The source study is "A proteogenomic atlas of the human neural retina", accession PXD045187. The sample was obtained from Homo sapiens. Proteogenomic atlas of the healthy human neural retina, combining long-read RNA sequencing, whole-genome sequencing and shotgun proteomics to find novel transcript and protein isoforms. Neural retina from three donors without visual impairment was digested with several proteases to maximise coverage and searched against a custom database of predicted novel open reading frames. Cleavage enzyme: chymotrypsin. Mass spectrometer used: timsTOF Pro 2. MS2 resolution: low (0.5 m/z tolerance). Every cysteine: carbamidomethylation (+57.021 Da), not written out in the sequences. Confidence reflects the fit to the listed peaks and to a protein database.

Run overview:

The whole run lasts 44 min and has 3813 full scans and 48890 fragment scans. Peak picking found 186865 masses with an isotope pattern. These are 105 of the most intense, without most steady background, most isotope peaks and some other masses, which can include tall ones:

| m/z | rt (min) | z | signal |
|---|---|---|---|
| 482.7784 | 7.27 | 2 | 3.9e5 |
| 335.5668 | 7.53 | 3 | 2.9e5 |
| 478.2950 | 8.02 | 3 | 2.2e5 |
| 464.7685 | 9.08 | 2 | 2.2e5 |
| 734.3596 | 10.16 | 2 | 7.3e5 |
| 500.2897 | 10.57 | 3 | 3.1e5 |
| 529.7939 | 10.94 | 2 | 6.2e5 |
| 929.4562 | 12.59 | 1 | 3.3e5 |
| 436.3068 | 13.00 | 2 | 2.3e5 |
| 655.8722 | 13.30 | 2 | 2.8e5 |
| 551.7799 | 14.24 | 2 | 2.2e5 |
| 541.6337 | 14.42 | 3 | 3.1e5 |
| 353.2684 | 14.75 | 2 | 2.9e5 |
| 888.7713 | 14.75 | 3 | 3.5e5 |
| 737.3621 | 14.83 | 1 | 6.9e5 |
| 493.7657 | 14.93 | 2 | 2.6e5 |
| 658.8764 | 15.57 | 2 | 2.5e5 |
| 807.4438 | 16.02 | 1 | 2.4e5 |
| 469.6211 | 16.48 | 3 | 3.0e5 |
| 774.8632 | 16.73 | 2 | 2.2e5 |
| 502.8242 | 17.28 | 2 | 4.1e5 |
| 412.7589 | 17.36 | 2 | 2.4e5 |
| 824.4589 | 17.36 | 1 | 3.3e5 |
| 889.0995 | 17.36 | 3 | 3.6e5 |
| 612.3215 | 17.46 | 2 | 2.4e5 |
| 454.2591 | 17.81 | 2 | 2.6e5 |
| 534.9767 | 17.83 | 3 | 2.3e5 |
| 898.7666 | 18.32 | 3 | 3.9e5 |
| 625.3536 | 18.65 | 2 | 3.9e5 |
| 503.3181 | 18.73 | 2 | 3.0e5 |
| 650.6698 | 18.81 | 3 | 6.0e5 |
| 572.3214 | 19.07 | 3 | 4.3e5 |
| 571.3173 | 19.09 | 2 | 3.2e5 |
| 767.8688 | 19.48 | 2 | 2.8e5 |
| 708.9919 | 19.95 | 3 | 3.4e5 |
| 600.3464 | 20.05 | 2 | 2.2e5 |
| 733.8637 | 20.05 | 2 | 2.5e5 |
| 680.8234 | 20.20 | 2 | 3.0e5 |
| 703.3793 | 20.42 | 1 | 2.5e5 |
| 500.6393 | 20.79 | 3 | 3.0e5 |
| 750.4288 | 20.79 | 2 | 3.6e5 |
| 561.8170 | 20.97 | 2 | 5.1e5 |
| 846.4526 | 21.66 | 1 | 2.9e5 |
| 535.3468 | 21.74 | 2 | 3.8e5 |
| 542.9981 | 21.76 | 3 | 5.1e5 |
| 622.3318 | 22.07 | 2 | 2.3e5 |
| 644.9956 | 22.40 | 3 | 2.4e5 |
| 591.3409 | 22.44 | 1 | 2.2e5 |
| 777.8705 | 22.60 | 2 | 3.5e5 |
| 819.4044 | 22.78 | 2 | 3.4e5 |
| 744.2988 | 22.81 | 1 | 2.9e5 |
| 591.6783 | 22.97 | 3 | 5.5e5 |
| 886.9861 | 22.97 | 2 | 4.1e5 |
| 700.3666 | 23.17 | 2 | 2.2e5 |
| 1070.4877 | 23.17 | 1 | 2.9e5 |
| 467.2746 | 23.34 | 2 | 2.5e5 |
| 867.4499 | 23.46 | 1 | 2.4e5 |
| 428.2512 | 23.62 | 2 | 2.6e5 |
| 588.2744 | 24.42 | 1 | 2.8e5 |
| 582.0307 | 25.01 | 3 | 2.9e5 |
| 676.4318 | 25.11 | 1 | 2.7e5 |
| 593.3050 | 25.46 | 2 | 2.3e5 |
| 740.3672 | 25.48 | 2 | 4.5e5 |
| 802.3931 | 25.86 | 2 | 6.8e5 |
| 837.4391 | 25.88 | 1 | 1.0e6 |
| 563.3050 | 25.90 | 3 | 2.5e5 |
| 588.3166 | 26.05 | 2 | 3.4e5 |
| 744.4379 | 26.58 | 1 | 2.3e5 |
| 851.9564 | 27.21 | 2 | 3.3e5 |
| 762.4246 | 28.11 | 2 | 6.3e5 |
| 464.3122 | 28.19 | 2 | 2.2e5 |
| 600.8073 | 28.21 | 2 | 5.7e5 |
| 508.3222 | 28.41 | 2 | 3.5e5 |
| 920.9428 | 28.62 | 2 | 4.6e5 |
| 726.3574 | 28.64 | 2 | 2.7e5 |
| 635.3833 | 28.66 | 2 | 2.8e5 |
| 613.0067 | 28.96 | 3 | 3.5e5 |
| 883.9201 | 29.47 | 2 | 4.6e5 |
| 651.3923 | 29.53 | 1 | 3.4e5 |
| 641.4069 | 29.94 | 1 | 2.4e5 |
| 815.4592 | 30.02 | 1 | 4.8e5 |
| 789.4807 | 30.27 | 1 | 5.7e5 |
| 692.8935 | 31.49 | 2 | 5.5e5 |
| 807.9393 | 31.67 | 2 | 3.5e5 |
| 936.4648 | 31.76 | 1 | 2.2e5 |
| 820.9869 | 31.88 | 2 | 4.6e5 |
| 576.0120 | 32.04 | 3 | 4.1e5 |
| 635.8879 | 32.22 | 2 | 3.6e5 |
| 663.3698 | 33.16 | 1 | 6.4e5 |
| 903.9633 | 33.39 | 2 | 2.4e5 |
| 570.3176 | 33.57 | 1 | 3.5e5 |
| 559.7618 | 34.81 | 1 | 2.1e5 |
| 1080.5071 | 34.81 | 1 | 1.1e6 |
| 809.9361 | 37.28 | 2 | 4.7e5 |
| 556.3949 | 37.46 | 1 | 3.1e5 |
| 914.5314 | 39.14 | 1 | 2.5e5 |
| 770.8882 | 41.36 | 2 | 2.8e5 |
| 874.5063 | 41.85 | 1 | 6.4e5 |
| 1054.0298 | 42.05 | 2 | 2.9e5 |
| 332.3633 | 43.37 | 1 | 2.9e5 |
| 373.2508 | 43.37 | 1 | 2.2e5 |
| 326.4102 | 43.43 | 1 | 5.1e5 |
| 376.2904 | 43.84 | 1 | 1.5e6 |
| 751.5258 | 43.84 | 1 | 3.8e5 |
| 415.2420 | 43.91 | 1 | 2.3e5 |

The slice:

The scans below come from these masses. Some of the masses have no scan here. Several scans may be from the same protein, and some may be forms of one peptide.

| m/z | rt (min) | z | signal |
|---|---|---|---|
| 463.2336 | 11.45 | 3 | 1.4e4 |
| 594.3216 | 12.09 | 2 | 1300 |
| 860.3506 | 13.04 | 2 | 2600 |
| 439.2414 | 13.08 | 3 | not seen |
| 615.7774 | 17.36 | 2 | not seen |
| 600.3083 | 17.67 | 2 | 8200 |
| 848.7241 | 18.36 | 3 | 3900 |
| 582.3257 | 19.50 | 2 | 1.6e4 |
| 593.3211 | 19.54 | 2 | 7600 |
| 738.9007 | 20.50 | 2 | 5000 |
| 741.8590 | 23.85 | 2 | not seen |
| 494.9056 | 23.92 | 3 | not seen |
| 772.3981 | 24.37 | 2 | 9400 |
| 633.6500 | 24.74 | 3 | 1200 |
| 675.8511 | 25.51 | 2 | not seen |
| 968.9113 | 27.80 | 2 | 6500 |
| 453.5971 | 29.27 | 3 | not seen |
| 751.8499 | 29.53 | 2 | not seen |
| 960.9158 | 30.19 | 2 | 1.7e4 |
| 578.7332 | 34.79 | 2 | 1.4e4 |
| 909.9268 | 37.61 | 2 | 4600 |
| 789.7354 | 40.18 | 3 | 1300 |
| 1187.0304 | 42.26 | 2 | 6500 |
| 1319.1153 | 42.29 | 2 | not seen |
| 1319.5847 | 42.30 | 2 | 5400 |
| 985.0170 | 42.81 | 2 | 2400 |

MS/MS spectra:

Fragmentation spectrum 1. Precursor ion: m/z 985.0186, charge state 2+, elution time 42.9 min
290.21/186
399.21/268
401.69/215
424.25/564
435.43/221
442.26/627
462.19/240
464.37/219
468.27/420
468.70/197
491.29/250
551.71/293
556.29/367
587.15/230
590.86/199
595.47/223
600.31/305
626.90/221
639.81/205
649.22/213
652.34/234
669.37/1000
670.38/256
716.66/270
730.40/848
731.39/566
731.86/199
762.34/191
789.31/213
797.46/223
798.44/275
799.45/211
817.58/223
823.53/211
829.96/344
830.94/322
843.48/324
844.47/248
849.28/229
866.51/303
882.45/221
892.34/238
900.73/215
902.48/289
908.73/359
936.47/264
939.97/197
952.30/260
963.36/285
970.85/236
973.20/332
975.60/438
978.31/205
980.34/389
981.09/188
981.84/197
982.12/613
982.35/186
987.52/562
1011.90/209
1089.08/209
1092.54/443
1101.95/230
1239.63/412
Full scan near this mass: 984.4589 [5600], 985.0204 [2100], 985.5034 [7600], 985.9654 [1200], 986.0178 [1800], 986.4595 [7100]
Leading candidate: [Acetyl]-AQSINITELNLPQLEML [very low, 25%]
Fragment annotation: [(424.25, "b4-H2O"), (442.26, "b4"), (556.29, "b5"), (652.34, "b6-NH3"), (669.37, "b6"), (670.38, "b6+i"), (730.40, "y6"), (843.48, "y7"), (882.45, "b8-NH3"), (1239.63, "b11")]

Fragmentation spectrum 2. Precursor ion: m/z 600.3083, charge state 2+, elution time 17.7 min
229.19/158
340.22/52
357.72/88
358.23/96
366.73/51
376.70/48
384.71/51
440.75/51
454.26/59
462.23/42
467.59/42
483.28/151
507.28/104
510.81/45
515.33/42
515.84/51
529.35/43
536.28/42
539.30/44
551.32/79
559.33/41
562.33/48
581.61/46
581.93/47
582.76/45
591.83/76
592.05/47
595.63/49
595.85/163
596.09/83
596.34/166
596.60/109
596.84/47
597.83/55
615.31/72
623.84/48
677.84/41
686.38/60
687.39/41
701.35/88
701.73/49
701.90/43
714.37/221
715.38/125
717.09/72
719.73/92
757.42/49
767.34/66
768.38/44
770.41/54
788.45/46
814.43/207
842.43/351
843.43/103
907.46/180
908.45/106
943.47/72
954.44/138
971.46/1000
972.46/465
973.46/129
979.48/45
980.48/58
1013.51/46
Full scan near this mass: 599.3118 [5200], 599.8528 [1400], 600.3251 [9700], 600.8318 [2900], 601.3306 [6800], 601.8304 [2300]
Leading candidate: EVEKQIEDPL [medium, 80%] or QQQTTQQQLP [very low, 10%]
The evidence is split between these peptides.
Fragment annotation, assuming the first: [(229.19, "y2 or b2"), (340.22, "b3-H2O"), (358.23, "b3"), (596.34, "b5-H2O"), (714.37, "y6"), (715.38, "y6+i"), (842.43, "y7"), (843.43, "y7+i"), (943.47, "a8"), (954.44, "b8-NH3 or y8-NH3"), (971.46, "y8"), (972.46, "y8+i")]

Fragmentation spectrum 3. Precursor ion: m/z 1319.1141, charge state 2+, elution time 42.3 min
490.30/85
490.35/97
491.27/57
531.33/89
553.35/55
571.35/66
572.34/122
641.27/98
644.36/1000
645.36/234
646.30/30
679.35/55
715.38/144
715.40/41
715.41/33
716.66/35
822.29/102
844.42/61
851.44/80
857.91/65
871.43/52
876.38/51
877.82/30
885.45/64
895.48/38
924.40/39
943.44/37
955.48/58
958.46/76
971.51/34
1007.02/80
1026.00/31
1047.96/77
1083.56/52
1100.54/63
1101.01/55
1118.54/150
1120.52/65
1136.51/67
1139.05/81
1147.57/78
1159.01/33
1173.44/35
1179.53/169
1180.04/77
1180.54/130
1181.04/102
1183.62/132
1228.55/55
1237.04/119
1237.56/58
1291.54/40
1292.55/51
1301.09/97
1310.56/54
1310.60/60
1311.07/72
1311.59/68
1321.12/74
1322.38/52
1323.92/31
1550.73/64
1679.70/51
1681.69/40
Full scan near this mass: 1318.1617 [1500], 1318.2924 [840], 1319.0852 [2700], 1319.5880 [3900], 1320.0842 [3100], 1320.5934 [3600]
Leading candidate: ASLGKNPTDAYLDAMMNEAPGPINF [high, 99%]
Fragment annotation: [(490.35, "y4"), (553.35, "b6-H2O"), (571.35, "b6"), (644.36, "y6"), (645.36, "y6+i"), (715.38, "y7"), (844.42, "y8"), (955.48, "b10"), (958.46, "y9"), (1100.54, "b11-H2O"), (1118.54, "b11"), (1179.53, "b23^2"), (1183.62, "y22^2"), (1237.04, "b24^2"), (1291.54, "y12"), (1679.70, "b16")]

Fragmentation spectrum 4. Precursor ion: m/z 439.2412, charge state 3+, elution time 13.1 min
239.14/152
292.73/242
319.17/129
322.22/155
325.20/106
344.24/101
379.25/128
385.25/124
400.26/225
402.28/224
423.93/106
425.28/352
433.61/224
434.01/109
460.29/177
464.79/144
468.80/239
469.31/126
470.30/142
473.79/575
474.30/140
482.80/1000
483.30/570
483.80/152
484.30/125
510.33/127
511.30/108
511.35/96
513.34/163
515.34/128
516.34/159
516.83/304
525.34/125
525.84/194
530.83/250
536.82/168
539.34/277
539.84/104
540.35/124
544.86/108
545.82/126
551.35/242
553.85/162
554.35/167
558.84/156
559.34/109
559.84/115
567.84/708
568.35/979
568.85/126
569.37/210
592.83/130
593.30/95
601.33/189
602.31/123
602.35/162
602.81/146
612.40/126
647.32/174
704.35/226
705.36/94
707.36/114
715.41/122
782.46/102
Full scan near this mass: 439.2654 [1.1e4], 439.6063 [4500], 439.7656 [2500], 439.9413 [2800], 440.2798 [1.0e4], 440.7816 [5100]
Leading candidate: IRDKVAGHSLGY [high, 99%]
Fragment annotation: [(239.14, "y2"), (385.25, "b3"), (402.28, "y8^2"), (473.79, "b9-H2O^2"), (482.80, "b9^2"), (513.34, "b4"), (539.34, "b10^2"), (567.84, "b11^2"), (612.40, "b5"), (704.35, "y7"), (705.36, "y7+i")]

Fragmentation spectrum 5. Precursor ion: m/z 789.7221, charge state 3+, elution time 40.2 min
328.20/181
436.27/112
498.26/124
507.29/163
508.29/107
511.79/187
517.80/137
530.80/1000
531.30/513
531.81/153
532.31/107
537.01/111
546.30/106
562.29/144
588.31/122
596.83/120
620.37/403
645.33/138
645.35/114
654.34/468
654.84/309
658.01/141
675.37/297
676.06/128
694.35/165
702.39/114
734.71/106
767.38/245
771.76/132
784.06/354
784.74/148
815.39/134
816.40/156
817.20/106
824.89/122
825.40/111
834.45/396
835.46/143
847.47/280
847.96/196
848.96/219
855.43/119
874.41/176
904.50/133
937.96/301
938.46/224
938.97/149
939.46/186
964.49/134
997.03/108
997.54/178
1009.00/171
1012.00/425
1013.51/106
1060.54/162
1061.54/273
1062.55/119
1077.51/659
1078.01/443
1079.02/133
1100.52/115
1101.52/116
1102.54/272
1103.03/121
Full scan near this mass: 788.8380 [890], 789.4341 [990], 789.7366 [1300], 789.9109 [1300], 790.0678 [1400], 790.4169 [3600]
Leading candidate: LTMFGEKLNGTDPEDVIRNAF [high, 99%]
Fragment annotation: [(328.20, "b3-H2O"), (507.29, "y4"), (517.80, "b9^2"), (530.80, "y9^2"), (546.30, "b10^2"), (596.83, "b11^2"), (620.37, "y5"), (654.34, "b12^2"), (767.38, "b14^2"), (784.06, "prec-H2O^3"), (824.89, "b15^2"), (834.45, "y7"), (835.46, "y7+i"), (874.41, "b16^2"), (937.96, "y17^2"), (1009.00, "b18^2"), (1012.00, "y18^2"), (1060.54, "y9"), (1077.51, "y19^2"), (1101.52, "b20^2")]

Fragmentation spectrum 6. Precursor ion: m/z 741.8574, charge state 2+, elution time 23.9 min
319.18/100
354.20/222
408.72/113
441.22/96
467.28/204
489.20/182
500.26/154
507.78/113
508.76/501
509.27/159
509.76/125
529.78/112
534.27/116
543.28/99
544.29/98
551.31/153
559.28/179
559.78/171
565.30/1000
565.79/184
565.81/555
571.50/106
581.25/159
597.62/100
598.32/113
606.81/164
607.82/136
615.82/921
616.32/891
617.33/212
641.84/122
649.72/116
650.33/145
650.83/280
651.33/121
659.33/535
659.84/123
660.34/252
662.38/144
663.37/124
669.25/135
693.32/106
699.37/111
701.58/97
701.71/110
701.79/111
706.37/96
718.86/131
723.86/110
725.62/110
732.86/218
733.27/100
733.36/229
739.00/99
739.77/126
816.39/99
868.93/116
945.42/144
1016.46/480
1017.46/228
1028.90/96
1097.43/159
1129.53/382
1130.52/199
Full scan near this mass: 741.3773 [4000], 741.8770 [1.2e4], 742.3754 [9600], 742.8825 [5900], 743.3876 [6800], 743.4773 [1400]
Leading candidate: DKRSEAEEAITSF [high, 98%]
Fragment annotation: [(354.20, "y3"), (467.28, "y4"), (508.76, "b9^2"), (565.30, "b10^2"), (598.32, "b5-H2O"), (615.82, "b11^2"), (616.32, "b5"), (617.33, "b5+i"), (659.33, "b12^2 or a6"), (669.25, "b6-H2O"), (732.86, "prec-H2O^2"), (816.39, "b7"), (945.42, "b8"), (1016.46, "b9"), (1017.46, "b9+i"), (1129.53, "b10"), (1130.52, "b10+i")]

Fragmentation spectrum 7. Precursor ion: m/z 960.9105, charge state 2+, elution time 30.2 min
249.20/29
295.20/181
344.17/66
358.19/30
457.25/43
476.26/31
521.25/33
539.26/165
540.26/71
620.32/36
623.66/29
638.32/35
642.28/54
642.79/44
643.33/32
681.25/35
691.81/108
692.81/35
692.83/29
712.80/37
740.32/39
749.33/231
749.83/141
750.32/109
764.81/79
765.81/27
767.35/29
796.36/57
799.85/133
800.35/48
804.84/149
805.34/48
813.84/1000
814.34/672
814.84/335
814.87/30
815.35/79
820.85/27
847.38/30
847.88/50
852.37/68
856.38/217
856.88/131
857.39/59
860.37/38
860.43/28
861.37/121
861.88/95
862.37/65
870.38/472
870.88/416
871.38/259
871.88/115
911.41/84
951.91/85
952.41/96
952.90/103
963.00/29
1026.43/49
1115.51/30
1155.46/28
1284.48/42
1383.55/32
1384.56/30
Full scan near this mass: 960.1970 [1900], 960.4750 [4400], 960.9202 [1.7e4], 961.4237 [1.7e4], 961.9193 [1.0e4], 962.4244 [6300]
Leading candidate: TTMGDRFTDEEVDELY [fairly high, 90%]
Fragment annotation: [(295.20, "y2"), (521.25, "y4-H2O"), (539.26, "y4"), (540.26, "y4+i"), (620.32, "y5-H2O"), (638.32, "y5"), (691.81, "b12^2"), (749.33, "y6-H2O or b13^2"), (767.35, "y6"), (813.84, "b14^2"), (870.38, "b15^2"), (951.91, "prec-H2O^2")]

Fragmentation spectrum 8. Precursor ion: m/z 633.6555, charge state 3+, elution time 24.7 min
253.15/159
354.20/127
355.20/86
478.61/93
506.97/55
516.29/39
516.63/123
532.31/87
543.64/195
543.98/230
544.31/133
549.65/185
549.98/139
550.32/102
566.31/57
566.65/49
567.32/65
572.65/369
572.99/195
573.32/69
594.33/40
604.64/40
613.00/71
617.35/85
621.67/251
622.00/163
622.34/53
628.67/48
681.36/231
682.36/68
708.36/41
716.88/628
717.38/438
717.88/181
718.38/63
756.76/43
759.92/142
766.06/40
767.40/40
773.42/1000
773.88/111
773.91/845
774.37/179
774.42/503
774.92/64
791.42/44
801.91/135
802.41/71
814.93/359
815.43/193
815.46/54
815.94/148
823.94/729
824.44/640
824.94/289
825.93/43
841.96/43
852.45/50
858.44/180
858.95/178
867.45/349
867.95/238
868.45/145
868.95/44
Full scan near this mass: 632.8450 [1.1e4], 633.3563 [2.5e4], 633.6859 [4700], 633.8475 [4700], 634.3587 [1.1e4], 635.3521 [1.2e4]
Relative to scan 6, the neutral mass is about 416.24 Da heavier. Recurring here: that scan's y3. Moved by the same mass, divided by the ion's charge: scan 6's b9^2 to 716.88 (b12^2 here), b10^2 to 773.42 (b13^2 here), b11^2 to 823.94 (b14^2 here).
Leading candidate: IRFDKRSEAEEAITSF [fairly high, 90%]
Fragment annotation: [(253.15, "y2"), (354.20, "y3"), (532.31, "b4"), (681.36, "b11^2"), (716.88, "b12^2"), (773.42, "b13^2"), (814.93, "b14-H2O^2 or y14^2"), (823.94, "b14^2"), (858.44, "b15-H2O^2"), (867.45, "y8 or b15^2")]

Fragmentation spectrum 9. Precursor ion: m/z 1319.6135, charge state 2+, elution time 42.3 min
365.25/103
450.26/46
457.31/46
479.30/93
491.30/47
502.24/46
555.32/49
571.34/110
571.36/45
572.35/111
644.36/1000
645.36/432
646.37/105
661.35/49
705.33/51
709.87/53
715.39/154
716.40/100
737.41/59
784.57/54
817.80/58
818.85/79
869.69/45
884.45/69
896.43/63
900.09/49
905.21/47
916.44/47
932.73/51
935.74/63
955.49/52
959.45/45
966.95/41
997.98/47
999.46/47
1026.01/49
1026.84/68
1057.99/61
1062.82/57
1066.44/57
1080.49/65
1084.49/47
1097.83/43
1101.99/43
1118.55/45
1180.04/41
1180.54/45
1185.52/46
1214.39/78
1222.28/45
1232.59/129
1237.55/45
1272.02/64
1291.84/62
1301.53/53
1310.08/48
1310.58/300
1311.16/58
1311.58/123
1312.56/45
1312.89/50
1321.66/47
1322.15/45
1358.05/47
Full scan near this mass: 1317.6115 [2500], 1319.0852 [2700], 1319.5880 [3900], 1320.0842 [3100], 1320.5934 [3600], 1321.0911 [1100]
Relative to scan 3, the neutral mass is about 1.00 Da heavier. The peaks in common include scan 3's b6, b10, b11, y6 and y7.
Leading candidate: ASLGKNPTDAYLDAMMN[Deamidated]EAPGPINF [medium, 70%] or ASLGKNPTDAYLDAMMNEAPGPIN[Deamidated]F [very low, 5%] or ASLGKN[Deamidated]PTDAYLDAMMNEAPGPINF [very low, 5%]
Fragment annotation, assuming the first: [(457.31, "b5"), (571.34, "b6"), (644.36, "y6"), (645.36, "y6+i"), (715.39, "y7"), (884.45, "b9"), (955.49, "b10"), (959.45, "y9"), (1118.55, "b11"), (1310.58, "prec-H2O^2")]

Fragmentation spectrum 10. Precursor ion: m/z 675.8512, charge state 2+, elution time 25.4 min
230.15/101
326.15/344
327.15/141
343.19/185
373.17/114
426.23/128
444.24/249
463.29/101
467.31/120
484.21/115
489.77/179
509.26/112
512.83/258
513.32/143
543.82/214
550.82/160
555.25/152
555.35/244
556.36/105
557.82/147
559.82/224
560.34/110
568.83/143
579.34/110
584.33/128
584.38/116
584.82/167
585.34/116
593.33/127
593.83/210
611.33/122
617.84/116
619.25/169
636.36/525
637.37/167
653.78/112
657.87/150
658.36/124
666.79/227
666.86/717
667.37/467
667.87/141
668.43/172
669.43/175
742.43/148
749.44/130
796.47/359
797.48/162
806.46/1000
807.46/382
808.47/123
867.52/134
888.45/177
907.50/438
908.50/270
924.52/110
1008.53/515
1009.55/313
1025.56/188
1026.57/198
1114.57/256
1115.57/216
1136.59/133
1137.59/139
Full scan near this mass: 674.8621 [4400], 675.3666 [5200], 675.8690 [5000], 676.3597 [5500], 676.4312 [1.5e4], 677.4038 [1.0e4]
Leading candidate: VDQTTGLSRGVAF [high, 99%]
Fragment annotation: [(326.15, "b3-NH3"), (343.19, "b3"), (426.23, "b4-H2O"), (444.24, "b4"), (568.83, "y11^2"), (584.33, "b6-H2O or b12-H2O^2"), (636.36, "y6"), (637.37, "y6+i"), (666.86, "prec-H2O^2"), (749.44, "y7"), (806.46, "y8"), (807.46, "y8+i"), (907.50, "y9"), (908.50, "y9+i"), (1008.53, "y10"), (1009.55, "y10+i"), (1114.57, "b11"), (1115.57, "b11+i"), (1136.59, "y11")]

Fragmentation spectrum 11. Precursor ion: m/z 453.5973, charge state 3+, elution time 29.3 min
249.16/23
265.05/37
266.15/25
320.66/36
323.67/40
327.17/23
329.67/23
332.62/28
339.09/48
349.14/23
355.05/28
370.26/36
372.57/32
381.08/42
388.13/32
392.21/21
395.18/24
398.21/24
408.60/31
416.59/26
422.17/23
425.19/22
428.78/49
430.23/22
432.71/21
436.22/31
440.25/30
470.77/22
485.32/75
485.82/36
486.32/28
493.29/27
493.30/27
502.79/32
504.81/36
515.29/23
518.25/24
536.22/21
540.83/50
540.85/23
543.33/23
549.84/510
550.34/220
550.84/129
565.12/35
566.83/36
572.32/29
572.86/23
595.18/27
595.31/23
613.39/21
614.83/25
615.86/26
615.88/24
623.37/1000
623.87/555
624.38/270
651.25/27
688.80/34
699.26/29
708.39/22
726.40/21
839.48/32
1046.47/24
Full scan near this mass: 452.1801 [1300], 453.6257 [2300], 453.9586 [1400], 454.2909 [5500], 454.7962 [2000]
Leading candidate: none found

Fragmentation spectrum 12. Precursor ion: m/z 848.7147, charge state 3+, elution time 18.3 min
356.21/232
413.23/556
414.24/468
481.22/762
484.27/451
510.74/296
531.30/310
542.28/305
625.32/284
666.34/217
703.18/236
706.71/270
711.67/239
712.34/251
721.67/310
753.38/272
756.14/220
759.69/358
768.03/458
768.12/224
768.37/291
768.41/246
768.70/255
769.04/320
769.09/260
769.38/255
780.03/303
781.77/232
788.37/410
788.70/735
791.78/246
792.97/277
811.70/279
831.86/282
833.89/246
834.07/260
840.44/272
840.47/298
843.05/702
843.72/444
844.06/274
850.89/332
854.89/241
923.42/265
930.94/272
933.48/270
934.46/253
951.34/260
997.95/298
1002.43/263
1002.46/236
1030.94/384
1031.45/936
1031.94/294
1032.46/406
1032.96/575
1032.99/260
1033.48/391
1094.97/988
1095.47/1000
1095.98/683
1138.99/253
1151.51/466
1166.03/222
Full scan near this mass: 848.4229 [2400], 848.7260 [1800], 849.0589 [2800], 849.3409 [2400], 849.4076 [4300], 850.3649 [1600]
Leading candidate: [Acetyl]-AELGAGGDGHRGGDGAVRSETAPDSY [fairly high, 90%]
Fragment annotation: [(356.21, "b3"), (413.23, "b4"), (481.22, "y4"), (484.27, "b5"), (666.34, "b15-H2O^2"), (711.67, "y22^3"), (768.37, "y24^3"), (788.70, "b25^3"), (843.05, "prec-H2O^3"), (1002.43, "y20^2"), (1031.45, "y21^2"), (1032.96, "b22^2"), (1095.47, "y23^2"), (1138.99, "b24^2"), (1151.51, "y24^2")]

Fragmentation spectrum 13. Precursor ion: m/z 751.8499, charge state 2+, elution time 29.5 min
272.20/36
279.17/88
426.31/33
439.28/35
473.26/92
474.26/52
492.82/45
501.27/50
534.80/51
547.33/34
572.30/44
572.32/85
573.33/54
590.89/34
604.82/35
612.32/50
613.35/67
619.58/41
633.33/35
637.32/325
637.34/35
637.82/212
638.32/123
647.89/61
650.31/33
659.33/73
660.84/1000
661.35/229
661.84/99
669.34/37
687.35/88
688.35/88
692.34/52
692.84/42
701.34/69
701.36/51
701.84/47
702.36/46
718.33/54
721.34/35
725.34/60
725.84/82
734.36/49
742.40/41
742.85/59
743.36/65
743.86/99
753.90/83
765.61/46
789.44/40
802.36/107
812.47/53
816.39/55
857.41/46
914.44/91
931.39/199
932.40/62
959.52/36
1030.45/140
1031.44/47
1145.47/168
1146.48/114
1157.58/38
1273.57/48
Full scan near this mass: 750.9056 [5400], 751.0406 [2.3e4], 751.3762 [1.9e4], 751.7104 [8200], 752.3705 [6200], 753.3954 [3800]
Leading candidate: TQKDVEDMFSRF [high, 99%]
Fragment annotation: [(473.26, "b4"), (572.32, "b5"), (637.32, "y10^2"), (687.35, "y5"), (701.34, "b6"), (742.85, "prec-H2O^2"), (802.36, "y6"), (816.39, "b7"), (914.44, "y7-NH3"), (931.39, "y7"), (932.40, "y7+i"), (1030.45, "y8"), (1031.44, "y8+i"), (1145.47, "y9"), (1146.48, "y9+i"), (1273.57, "y10")]

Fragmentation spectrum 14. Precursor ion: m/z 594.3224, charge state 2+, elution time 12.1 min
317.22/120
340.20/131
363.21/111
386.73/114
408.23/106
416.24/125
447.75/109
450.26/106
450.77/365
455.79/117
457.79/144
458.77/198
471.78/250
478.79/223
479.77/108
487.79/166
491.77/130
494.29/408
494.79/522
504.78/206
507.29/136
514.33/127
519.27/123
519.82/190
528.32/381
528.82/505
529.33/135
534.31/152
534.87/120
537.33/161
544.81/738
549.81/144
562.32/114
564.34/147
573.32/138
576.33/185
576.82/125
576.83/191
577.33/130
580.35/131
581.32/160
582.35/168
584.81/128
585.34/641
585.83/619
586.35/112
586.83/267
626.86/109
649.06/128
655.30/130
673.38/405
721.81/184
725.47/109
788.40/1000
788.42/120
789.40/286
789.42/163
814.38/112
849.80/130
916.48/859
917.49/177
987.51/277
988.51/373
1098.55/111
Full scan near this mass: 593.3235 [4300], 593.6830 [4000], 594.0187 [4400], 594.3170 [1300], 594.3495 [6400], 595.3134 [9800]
Leading candidate: VTAKDAERAIN [high, 99%]
Fragment annotation: [(317.22, "y3"), (458.77, "y8^2"), (494.29, "y9^2"), (528.32, "b10^2"), (544.81, "y10^2"), (585.34, "prec-H2O^2"), (655.30, "y6-H2O"), (673.38, "y6"), (788.40, "y7"), (916.48, "y8"), (917.49, "y8+i"), (987.51, "y9")]

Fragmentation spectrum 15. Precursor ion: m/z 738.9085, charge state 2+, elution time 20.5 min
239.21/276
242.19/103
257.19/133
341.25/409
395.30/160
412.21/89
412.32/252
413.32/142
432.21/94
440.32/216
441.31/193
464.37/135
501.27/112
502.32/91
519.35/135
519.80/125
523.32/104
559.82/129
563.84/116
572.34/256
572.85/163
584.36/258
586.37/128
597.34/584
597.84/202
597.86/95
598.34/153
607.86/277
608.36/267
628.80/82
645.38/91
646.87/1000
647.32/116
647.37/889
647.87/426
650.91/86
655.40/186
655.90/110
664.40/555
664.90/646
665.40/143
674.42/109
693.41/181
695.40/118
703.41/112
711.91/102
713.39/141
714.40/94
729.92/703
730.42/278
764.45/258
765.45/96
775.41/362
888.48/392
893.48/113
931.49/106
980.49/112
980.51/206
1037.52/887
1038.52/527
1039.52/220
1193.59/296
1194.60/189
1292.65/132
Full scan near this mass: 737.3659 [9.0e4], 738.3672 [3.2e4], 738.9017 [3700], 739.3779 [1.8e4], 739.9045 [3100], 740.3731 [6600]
Leading candidate: ALVGVGSEASSKKLM [high, 99%]
Fragment annotation: [(341.25, "b4"), (412.32, "a5"), (440.32, "b5"), (501.27, "y4-H2O"), (519.35, "y4"), (584.36, "b7"), (597.34, "y12^2"), (646.87, "y13^2"), (664.40, "b14^2"), (693.41, "y6"), (695.40, "b8-H2O"), (703.41, "y14^2"), (713.39, "b8"), (729.92, "prec-H2O^2"), (764.45, "y7"), (765.45, "y7+i"), (893.48, "y8"), (980.51, "y9"), (1037.52, "y10"), (1038.52, "y10+i"), (1193.59, "y12"), (1194.60, "y12+i"), (1292.65, "y13")]

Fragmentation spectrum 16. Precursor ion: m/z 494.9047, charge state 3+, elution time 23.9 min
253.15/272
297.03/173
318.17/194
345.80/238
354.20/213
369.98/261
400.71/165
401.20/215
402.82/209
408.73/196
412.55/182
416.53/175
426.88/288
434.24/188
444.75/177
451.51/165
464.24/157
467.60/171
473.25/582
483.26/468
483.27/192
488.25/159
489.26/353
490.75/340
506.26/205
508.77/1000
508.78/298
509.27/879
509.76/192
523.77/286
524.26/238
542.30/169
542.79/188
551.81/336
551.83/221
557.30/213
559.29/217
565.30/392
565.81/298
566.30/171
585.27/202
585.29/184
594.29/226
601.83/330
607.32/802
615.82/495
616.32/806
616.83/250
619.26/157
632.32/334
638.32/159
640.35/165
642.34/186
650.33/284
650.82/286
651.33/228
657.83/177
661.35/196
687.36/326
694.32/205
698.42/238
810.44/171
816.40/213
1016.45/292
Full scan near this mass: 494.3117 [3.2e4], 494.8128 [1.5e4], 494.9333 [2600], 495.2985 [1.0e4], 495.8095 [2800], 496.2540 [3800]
The same neutral mass as scan 6, at another charge and at about the same time. Recurring here: scan 6's b5, b7, b9, b9^2, b10^2, b11^2 and y3.
Leading candidate: DKRSEAEEAITSF [high, 99%]
Fragment annotation: [(253.15, "y2"), (354.20, "y3"), (408.73, "b7^2"), (464.24, "b8-H2O^2"), (473.25, "b8^2"), (489.26, "prec-H2O^3"), (508.77, "b9^2"), (565.30, "b10^2"), (615.82, "b11^2"), (616.32, "b5"), (687.36, "b6"), (816.40, "b7"), (1016.45, "b9")]

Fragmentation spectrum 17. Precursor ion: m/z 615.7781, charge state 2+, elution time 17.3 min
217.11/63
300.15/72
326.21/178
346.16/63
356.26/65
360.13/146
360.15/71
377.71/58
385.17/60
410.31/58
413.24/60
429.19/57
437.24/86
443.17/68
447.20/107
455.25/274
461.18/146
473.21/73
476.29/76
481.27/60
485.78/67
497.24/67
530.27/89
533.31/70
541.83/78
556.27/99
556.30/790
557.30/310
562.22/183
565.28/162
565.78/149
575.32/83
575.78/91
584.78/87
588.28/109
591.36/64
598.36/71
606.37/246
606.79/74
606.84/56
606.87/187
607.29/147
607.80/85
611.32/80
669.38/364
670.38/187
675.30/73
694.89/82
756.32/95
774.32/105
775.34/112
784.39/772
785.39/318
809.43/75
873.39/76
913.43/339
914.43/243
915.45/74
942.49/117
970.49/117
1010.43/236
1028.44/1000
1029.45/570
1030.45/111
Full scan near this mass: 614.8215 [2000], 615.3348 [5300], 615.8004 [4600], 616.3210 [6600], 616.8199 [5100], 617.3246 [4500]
Leading candidate: TTDEDLTEAVH [high, 99%]
Fragment annotation: [(300.15, "b3-H2O"), (326.21, "y3"), (429.19, "b4-H2O"), (437.24, "y4-H2O"), (447.20, "b4"), (455.25, "y4"), (556.30, "y5"), (557.30, "y5+i"), (562.22, "b5"), (565.28, "y10^2"), (606.87, "prec-H2O^2"), (669.38, "y6"), (670.38, "y6+i"), (675.30, "b6"), (784.39, "y7"), (785.39, "y7+i"), (913.43, "y8"), (914.43, "y8+i"), (1010.43, "y9-H2O"), (1028.44, "y9"), (1029.45, "y9+i")]

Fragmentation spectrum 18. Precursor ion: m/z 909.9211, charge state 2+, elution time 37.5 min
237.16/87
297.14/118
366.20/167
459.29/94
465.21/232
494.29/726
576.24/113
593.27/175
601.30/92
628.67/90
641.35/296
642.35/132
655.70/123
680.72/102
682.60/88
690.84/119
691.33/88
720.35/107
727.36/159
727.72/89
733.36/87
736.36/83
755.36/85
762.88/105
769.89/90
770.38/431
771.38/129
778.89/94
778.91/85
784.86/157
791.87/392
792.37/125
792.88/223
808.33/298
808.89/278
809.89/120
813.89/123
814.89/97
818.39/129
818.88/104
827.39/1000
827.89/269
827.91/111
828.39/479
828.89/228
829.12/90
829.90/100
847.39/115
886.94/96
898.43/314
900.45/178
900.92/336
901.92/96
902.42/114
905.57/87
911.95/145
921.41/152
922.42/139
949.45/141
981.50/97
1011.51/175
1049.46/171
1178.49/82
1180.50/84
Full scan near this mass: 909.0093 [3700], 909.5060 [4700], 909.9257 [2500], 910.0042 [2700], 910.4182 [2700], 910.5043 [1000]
Leading candidate: AMFDQSQIQEFKEAF [high, 99%]
Fragment annotation: [(237.16, "y2"), (366.20, "y3"), (465.21, "b4"), (494.29, "y4"), (576.24, "b5-NH3"), (593.27, "b5"), (641.35, "y5"), (642.35, "y5+i"), (770.38, "y6"), (771.38, "y6+i"), (791.87, "b13^2"), (808.33, "b7"), (808.89, "y13^2"), (827.39, "b14^2"), (898.43, "y7"), (900.92, "prec-H2O^2"), (921.41, "b8"), (1011.51, "y8"), (1049.46, "b9"), (1178.49, "b10")]

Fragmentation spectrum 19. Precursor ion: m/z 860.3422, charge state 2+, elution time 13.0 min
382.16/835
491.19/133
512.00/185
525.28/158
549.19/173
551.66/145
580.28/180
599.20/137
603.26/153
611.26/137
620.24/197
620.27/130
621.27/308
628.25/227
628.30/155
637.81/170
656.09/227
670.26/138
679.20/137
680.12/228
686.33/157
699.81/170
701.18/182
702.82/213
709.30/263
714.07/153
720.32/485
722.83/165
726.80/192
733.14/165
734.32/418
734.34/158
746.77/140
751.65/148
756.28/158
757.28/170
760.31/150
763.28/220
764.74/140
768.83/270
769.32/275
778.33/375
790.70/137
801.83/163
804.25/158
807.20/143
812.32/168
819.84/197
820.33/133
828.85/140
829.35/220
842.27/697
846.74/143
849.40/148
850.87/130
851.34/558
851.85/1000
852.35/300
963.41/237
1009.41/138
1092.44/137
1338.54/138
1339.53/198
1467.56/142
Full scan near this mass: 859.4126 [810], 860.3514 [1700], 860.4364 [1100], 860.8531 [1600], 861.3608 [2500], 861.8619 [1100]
Leading candidate: none found

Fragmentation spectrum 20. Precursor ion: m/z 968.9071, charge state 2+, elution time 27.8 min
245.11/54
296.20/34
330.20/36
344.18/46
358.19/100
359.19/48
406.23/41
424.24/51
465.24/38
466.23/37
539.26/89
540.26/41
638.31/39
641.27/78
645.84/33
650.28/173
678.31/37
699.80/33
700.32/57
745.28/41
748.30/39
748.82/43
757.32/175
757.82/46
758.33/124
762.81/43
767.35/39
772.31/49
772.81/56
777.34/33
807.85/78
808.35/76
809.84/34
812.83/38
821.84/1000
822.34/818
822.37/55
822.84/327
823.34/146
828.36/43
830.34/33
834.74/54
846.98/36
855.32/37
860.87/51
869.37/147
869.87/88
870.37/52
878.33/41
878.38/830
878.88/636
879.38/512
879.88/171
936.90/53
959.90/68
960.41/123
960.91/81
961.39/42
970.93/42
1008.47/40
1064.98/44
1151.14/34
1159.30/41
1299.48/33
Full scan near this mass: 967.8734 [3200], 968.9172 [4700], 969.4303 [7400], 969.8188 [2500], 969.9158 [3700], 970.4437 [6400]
Compared with scan 7, this peptide measures about 15.99 Da heavier. Recurring here: scan 7's y4, y5 and y6. Moved by the same mass, divided by the ion's charge: that scan's b14^2 to 821.84.
Leading candidate: TTM[Oxidation]GDRFTDEEVDELY [fairly high, 90%]
Fragment annotation: [(406.23, "y3-H2O"), (424.24, "y3"), (539.26, "y4"), (540.26, "y4+i"), (638.31, "y5"), (650.28, "a6 or b11^2"), (678.31, "b6"), (767.35, "y6"), (808.35, "b7-NH3"), (821.84, "b14^2"), (869.37, "b15-H2O^2"), (878.38, "b15^2 or y7-H2O"), (1299.48, "b11")]

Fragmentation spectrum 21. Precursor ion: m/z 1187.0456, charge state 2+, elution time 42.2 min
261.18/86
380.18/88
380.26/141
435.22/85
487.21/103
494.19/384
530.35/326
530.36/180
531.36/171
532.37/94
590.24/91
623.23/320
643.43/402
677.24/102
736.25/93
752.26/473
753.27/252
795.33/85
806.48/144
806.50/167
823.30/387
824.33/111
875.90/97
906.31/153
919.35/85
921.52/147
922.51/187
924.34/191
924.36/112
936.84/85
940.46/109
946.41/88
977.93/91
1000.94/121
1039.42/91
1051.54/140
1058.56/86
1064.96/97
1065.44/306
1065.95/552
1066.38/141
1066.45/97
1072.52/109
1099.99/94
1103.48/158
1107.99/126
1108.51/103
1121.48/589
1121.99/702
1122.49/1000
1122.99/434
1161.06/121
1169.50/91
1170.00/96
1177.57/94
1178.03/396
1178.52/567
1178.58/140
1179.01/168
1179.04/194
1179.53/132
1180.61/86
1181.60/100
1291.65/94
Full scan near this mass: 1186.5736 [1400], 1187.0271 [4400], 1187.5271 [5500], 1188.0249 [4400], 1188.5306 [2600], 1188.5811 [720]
Leading candidate: ACFDEEATGTIQEDYLRELL [high, 99%]
Fragment annotation: [(494.19, "b4"), (530.35, "y4"), (623.23, "b5"), (643.43, "y5"), (752.26, "b6"), (753.27, "b6+i"), (795.33, "a7"), (806.50, "y6"), (823.30, "b7"), (824.33, "b7+i"), (906.31, "b8-H2O"), (921.52, "y7"), (924.34, "b8"), (940.46, "y16^2"), (1121.99, "b19^2"), (1178.03, "prec-H2O^2"), (1178.58, "y9"), (1291.65, "y10")]

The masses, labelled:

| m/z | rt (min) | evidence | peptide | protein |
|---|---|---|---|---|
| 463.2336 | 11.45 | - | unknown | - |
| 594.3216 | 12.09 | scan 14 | VTAKDAERAIN | ELAVL1 |
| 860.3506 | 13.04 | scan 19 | unknown | - |
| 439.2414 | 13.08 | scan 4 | IRDKVAGHSLGY | ELAVL1 |
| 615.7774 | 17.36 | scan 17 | TTDEDLTEAVH | CPSF6 |
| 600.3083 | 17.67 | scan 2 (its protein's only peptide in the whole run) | EVEKQIEDPL (uncertain) | KRIT1, if the peptide is right (rests on one peptide) |
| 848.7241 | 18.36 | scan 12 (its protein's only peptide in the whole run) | [Acetyl]-AELGAGGDGHRGGDGAVRSETAPDSY | MAP7 (rests on one peptide) |
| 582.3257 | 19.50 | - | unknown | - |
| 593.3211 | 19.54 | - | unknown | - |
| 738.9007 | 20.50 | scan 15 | ALVGVGSEASSKKLM | CPSF6 |
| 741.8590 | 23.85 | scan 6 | DKRSEAEEAITSF | ELAVL1 |
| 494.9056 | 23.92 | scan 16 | DKRSEAEEAITSF | ELAVL1 |
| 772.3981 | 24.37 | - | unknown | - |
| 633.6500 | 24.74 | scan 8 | IRFDKRSEAEEAITSF | ELAVL1 |
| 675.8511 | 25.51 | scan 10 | VDQTTGLSRGVAF | ELAVL1 |
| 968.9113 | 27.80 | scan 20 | TTM[Oxidation]GDRFTDEEVDELY | MYL12B (or a close relative) |
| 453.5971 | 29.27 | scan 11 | unknown | - |
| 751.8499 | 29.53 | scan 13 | TQKDVEDMFSRF | ELAVL1 |
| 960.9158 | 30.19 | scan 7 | TTMGDRFTDEEVDELY | MYL12B (or a close relative) |
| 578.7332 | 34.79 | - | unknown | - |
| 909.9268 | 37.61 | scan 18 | AMFDQSQIQEFKEAF | MYL12B (or a close relative) |
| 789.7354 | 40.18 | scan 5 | LTMFGEKLNGTDPEDVIRNAF | MYL12B (or a close relative) |
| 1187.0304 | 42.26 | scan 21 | ACFDEEATGTIQEDYLRELL | MYL12B (or a close relative) |
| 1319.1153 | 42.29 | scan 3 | ASLGKNPTDAYLDAMMNEAPGPINF | MYL12B |
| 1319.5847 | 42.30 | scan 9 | ASLGKNPTDAYLDAMMN[Deamidated]EAPGPINF (uncertain) | MYL12B |
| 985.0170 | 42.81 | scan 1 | [Acetyl]-AQSINITELNLPQLEML (only a guess) | PFDN5, if the peptide is right |

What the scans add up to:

- Scans 3, 5, 7, 9, 18, 20 and 21: 5 peptides of Myosin regulatory light chain 12B (MYL12B, O14950). These scans cover residues 24-38, 59-83 and 87-143 of its 172 residues. 4 of the peptides could also come from a close relative.
- Scans 4, 6, 8, 10, 13, 14 and 16: 6 peptides of ELAV-like protein 1 (ELAVL1, Q15717). These scans cover residues 52-63, 69-79, 118-129 and 139-167 of its 326 residues.
- Scans 15 and 17: 2 peptides of Cleavage and polyadenylation specificity factor subunit 6 (CPSF6, Q16630). These scans cover residues 92-102 and 127-141 of its 551 residues.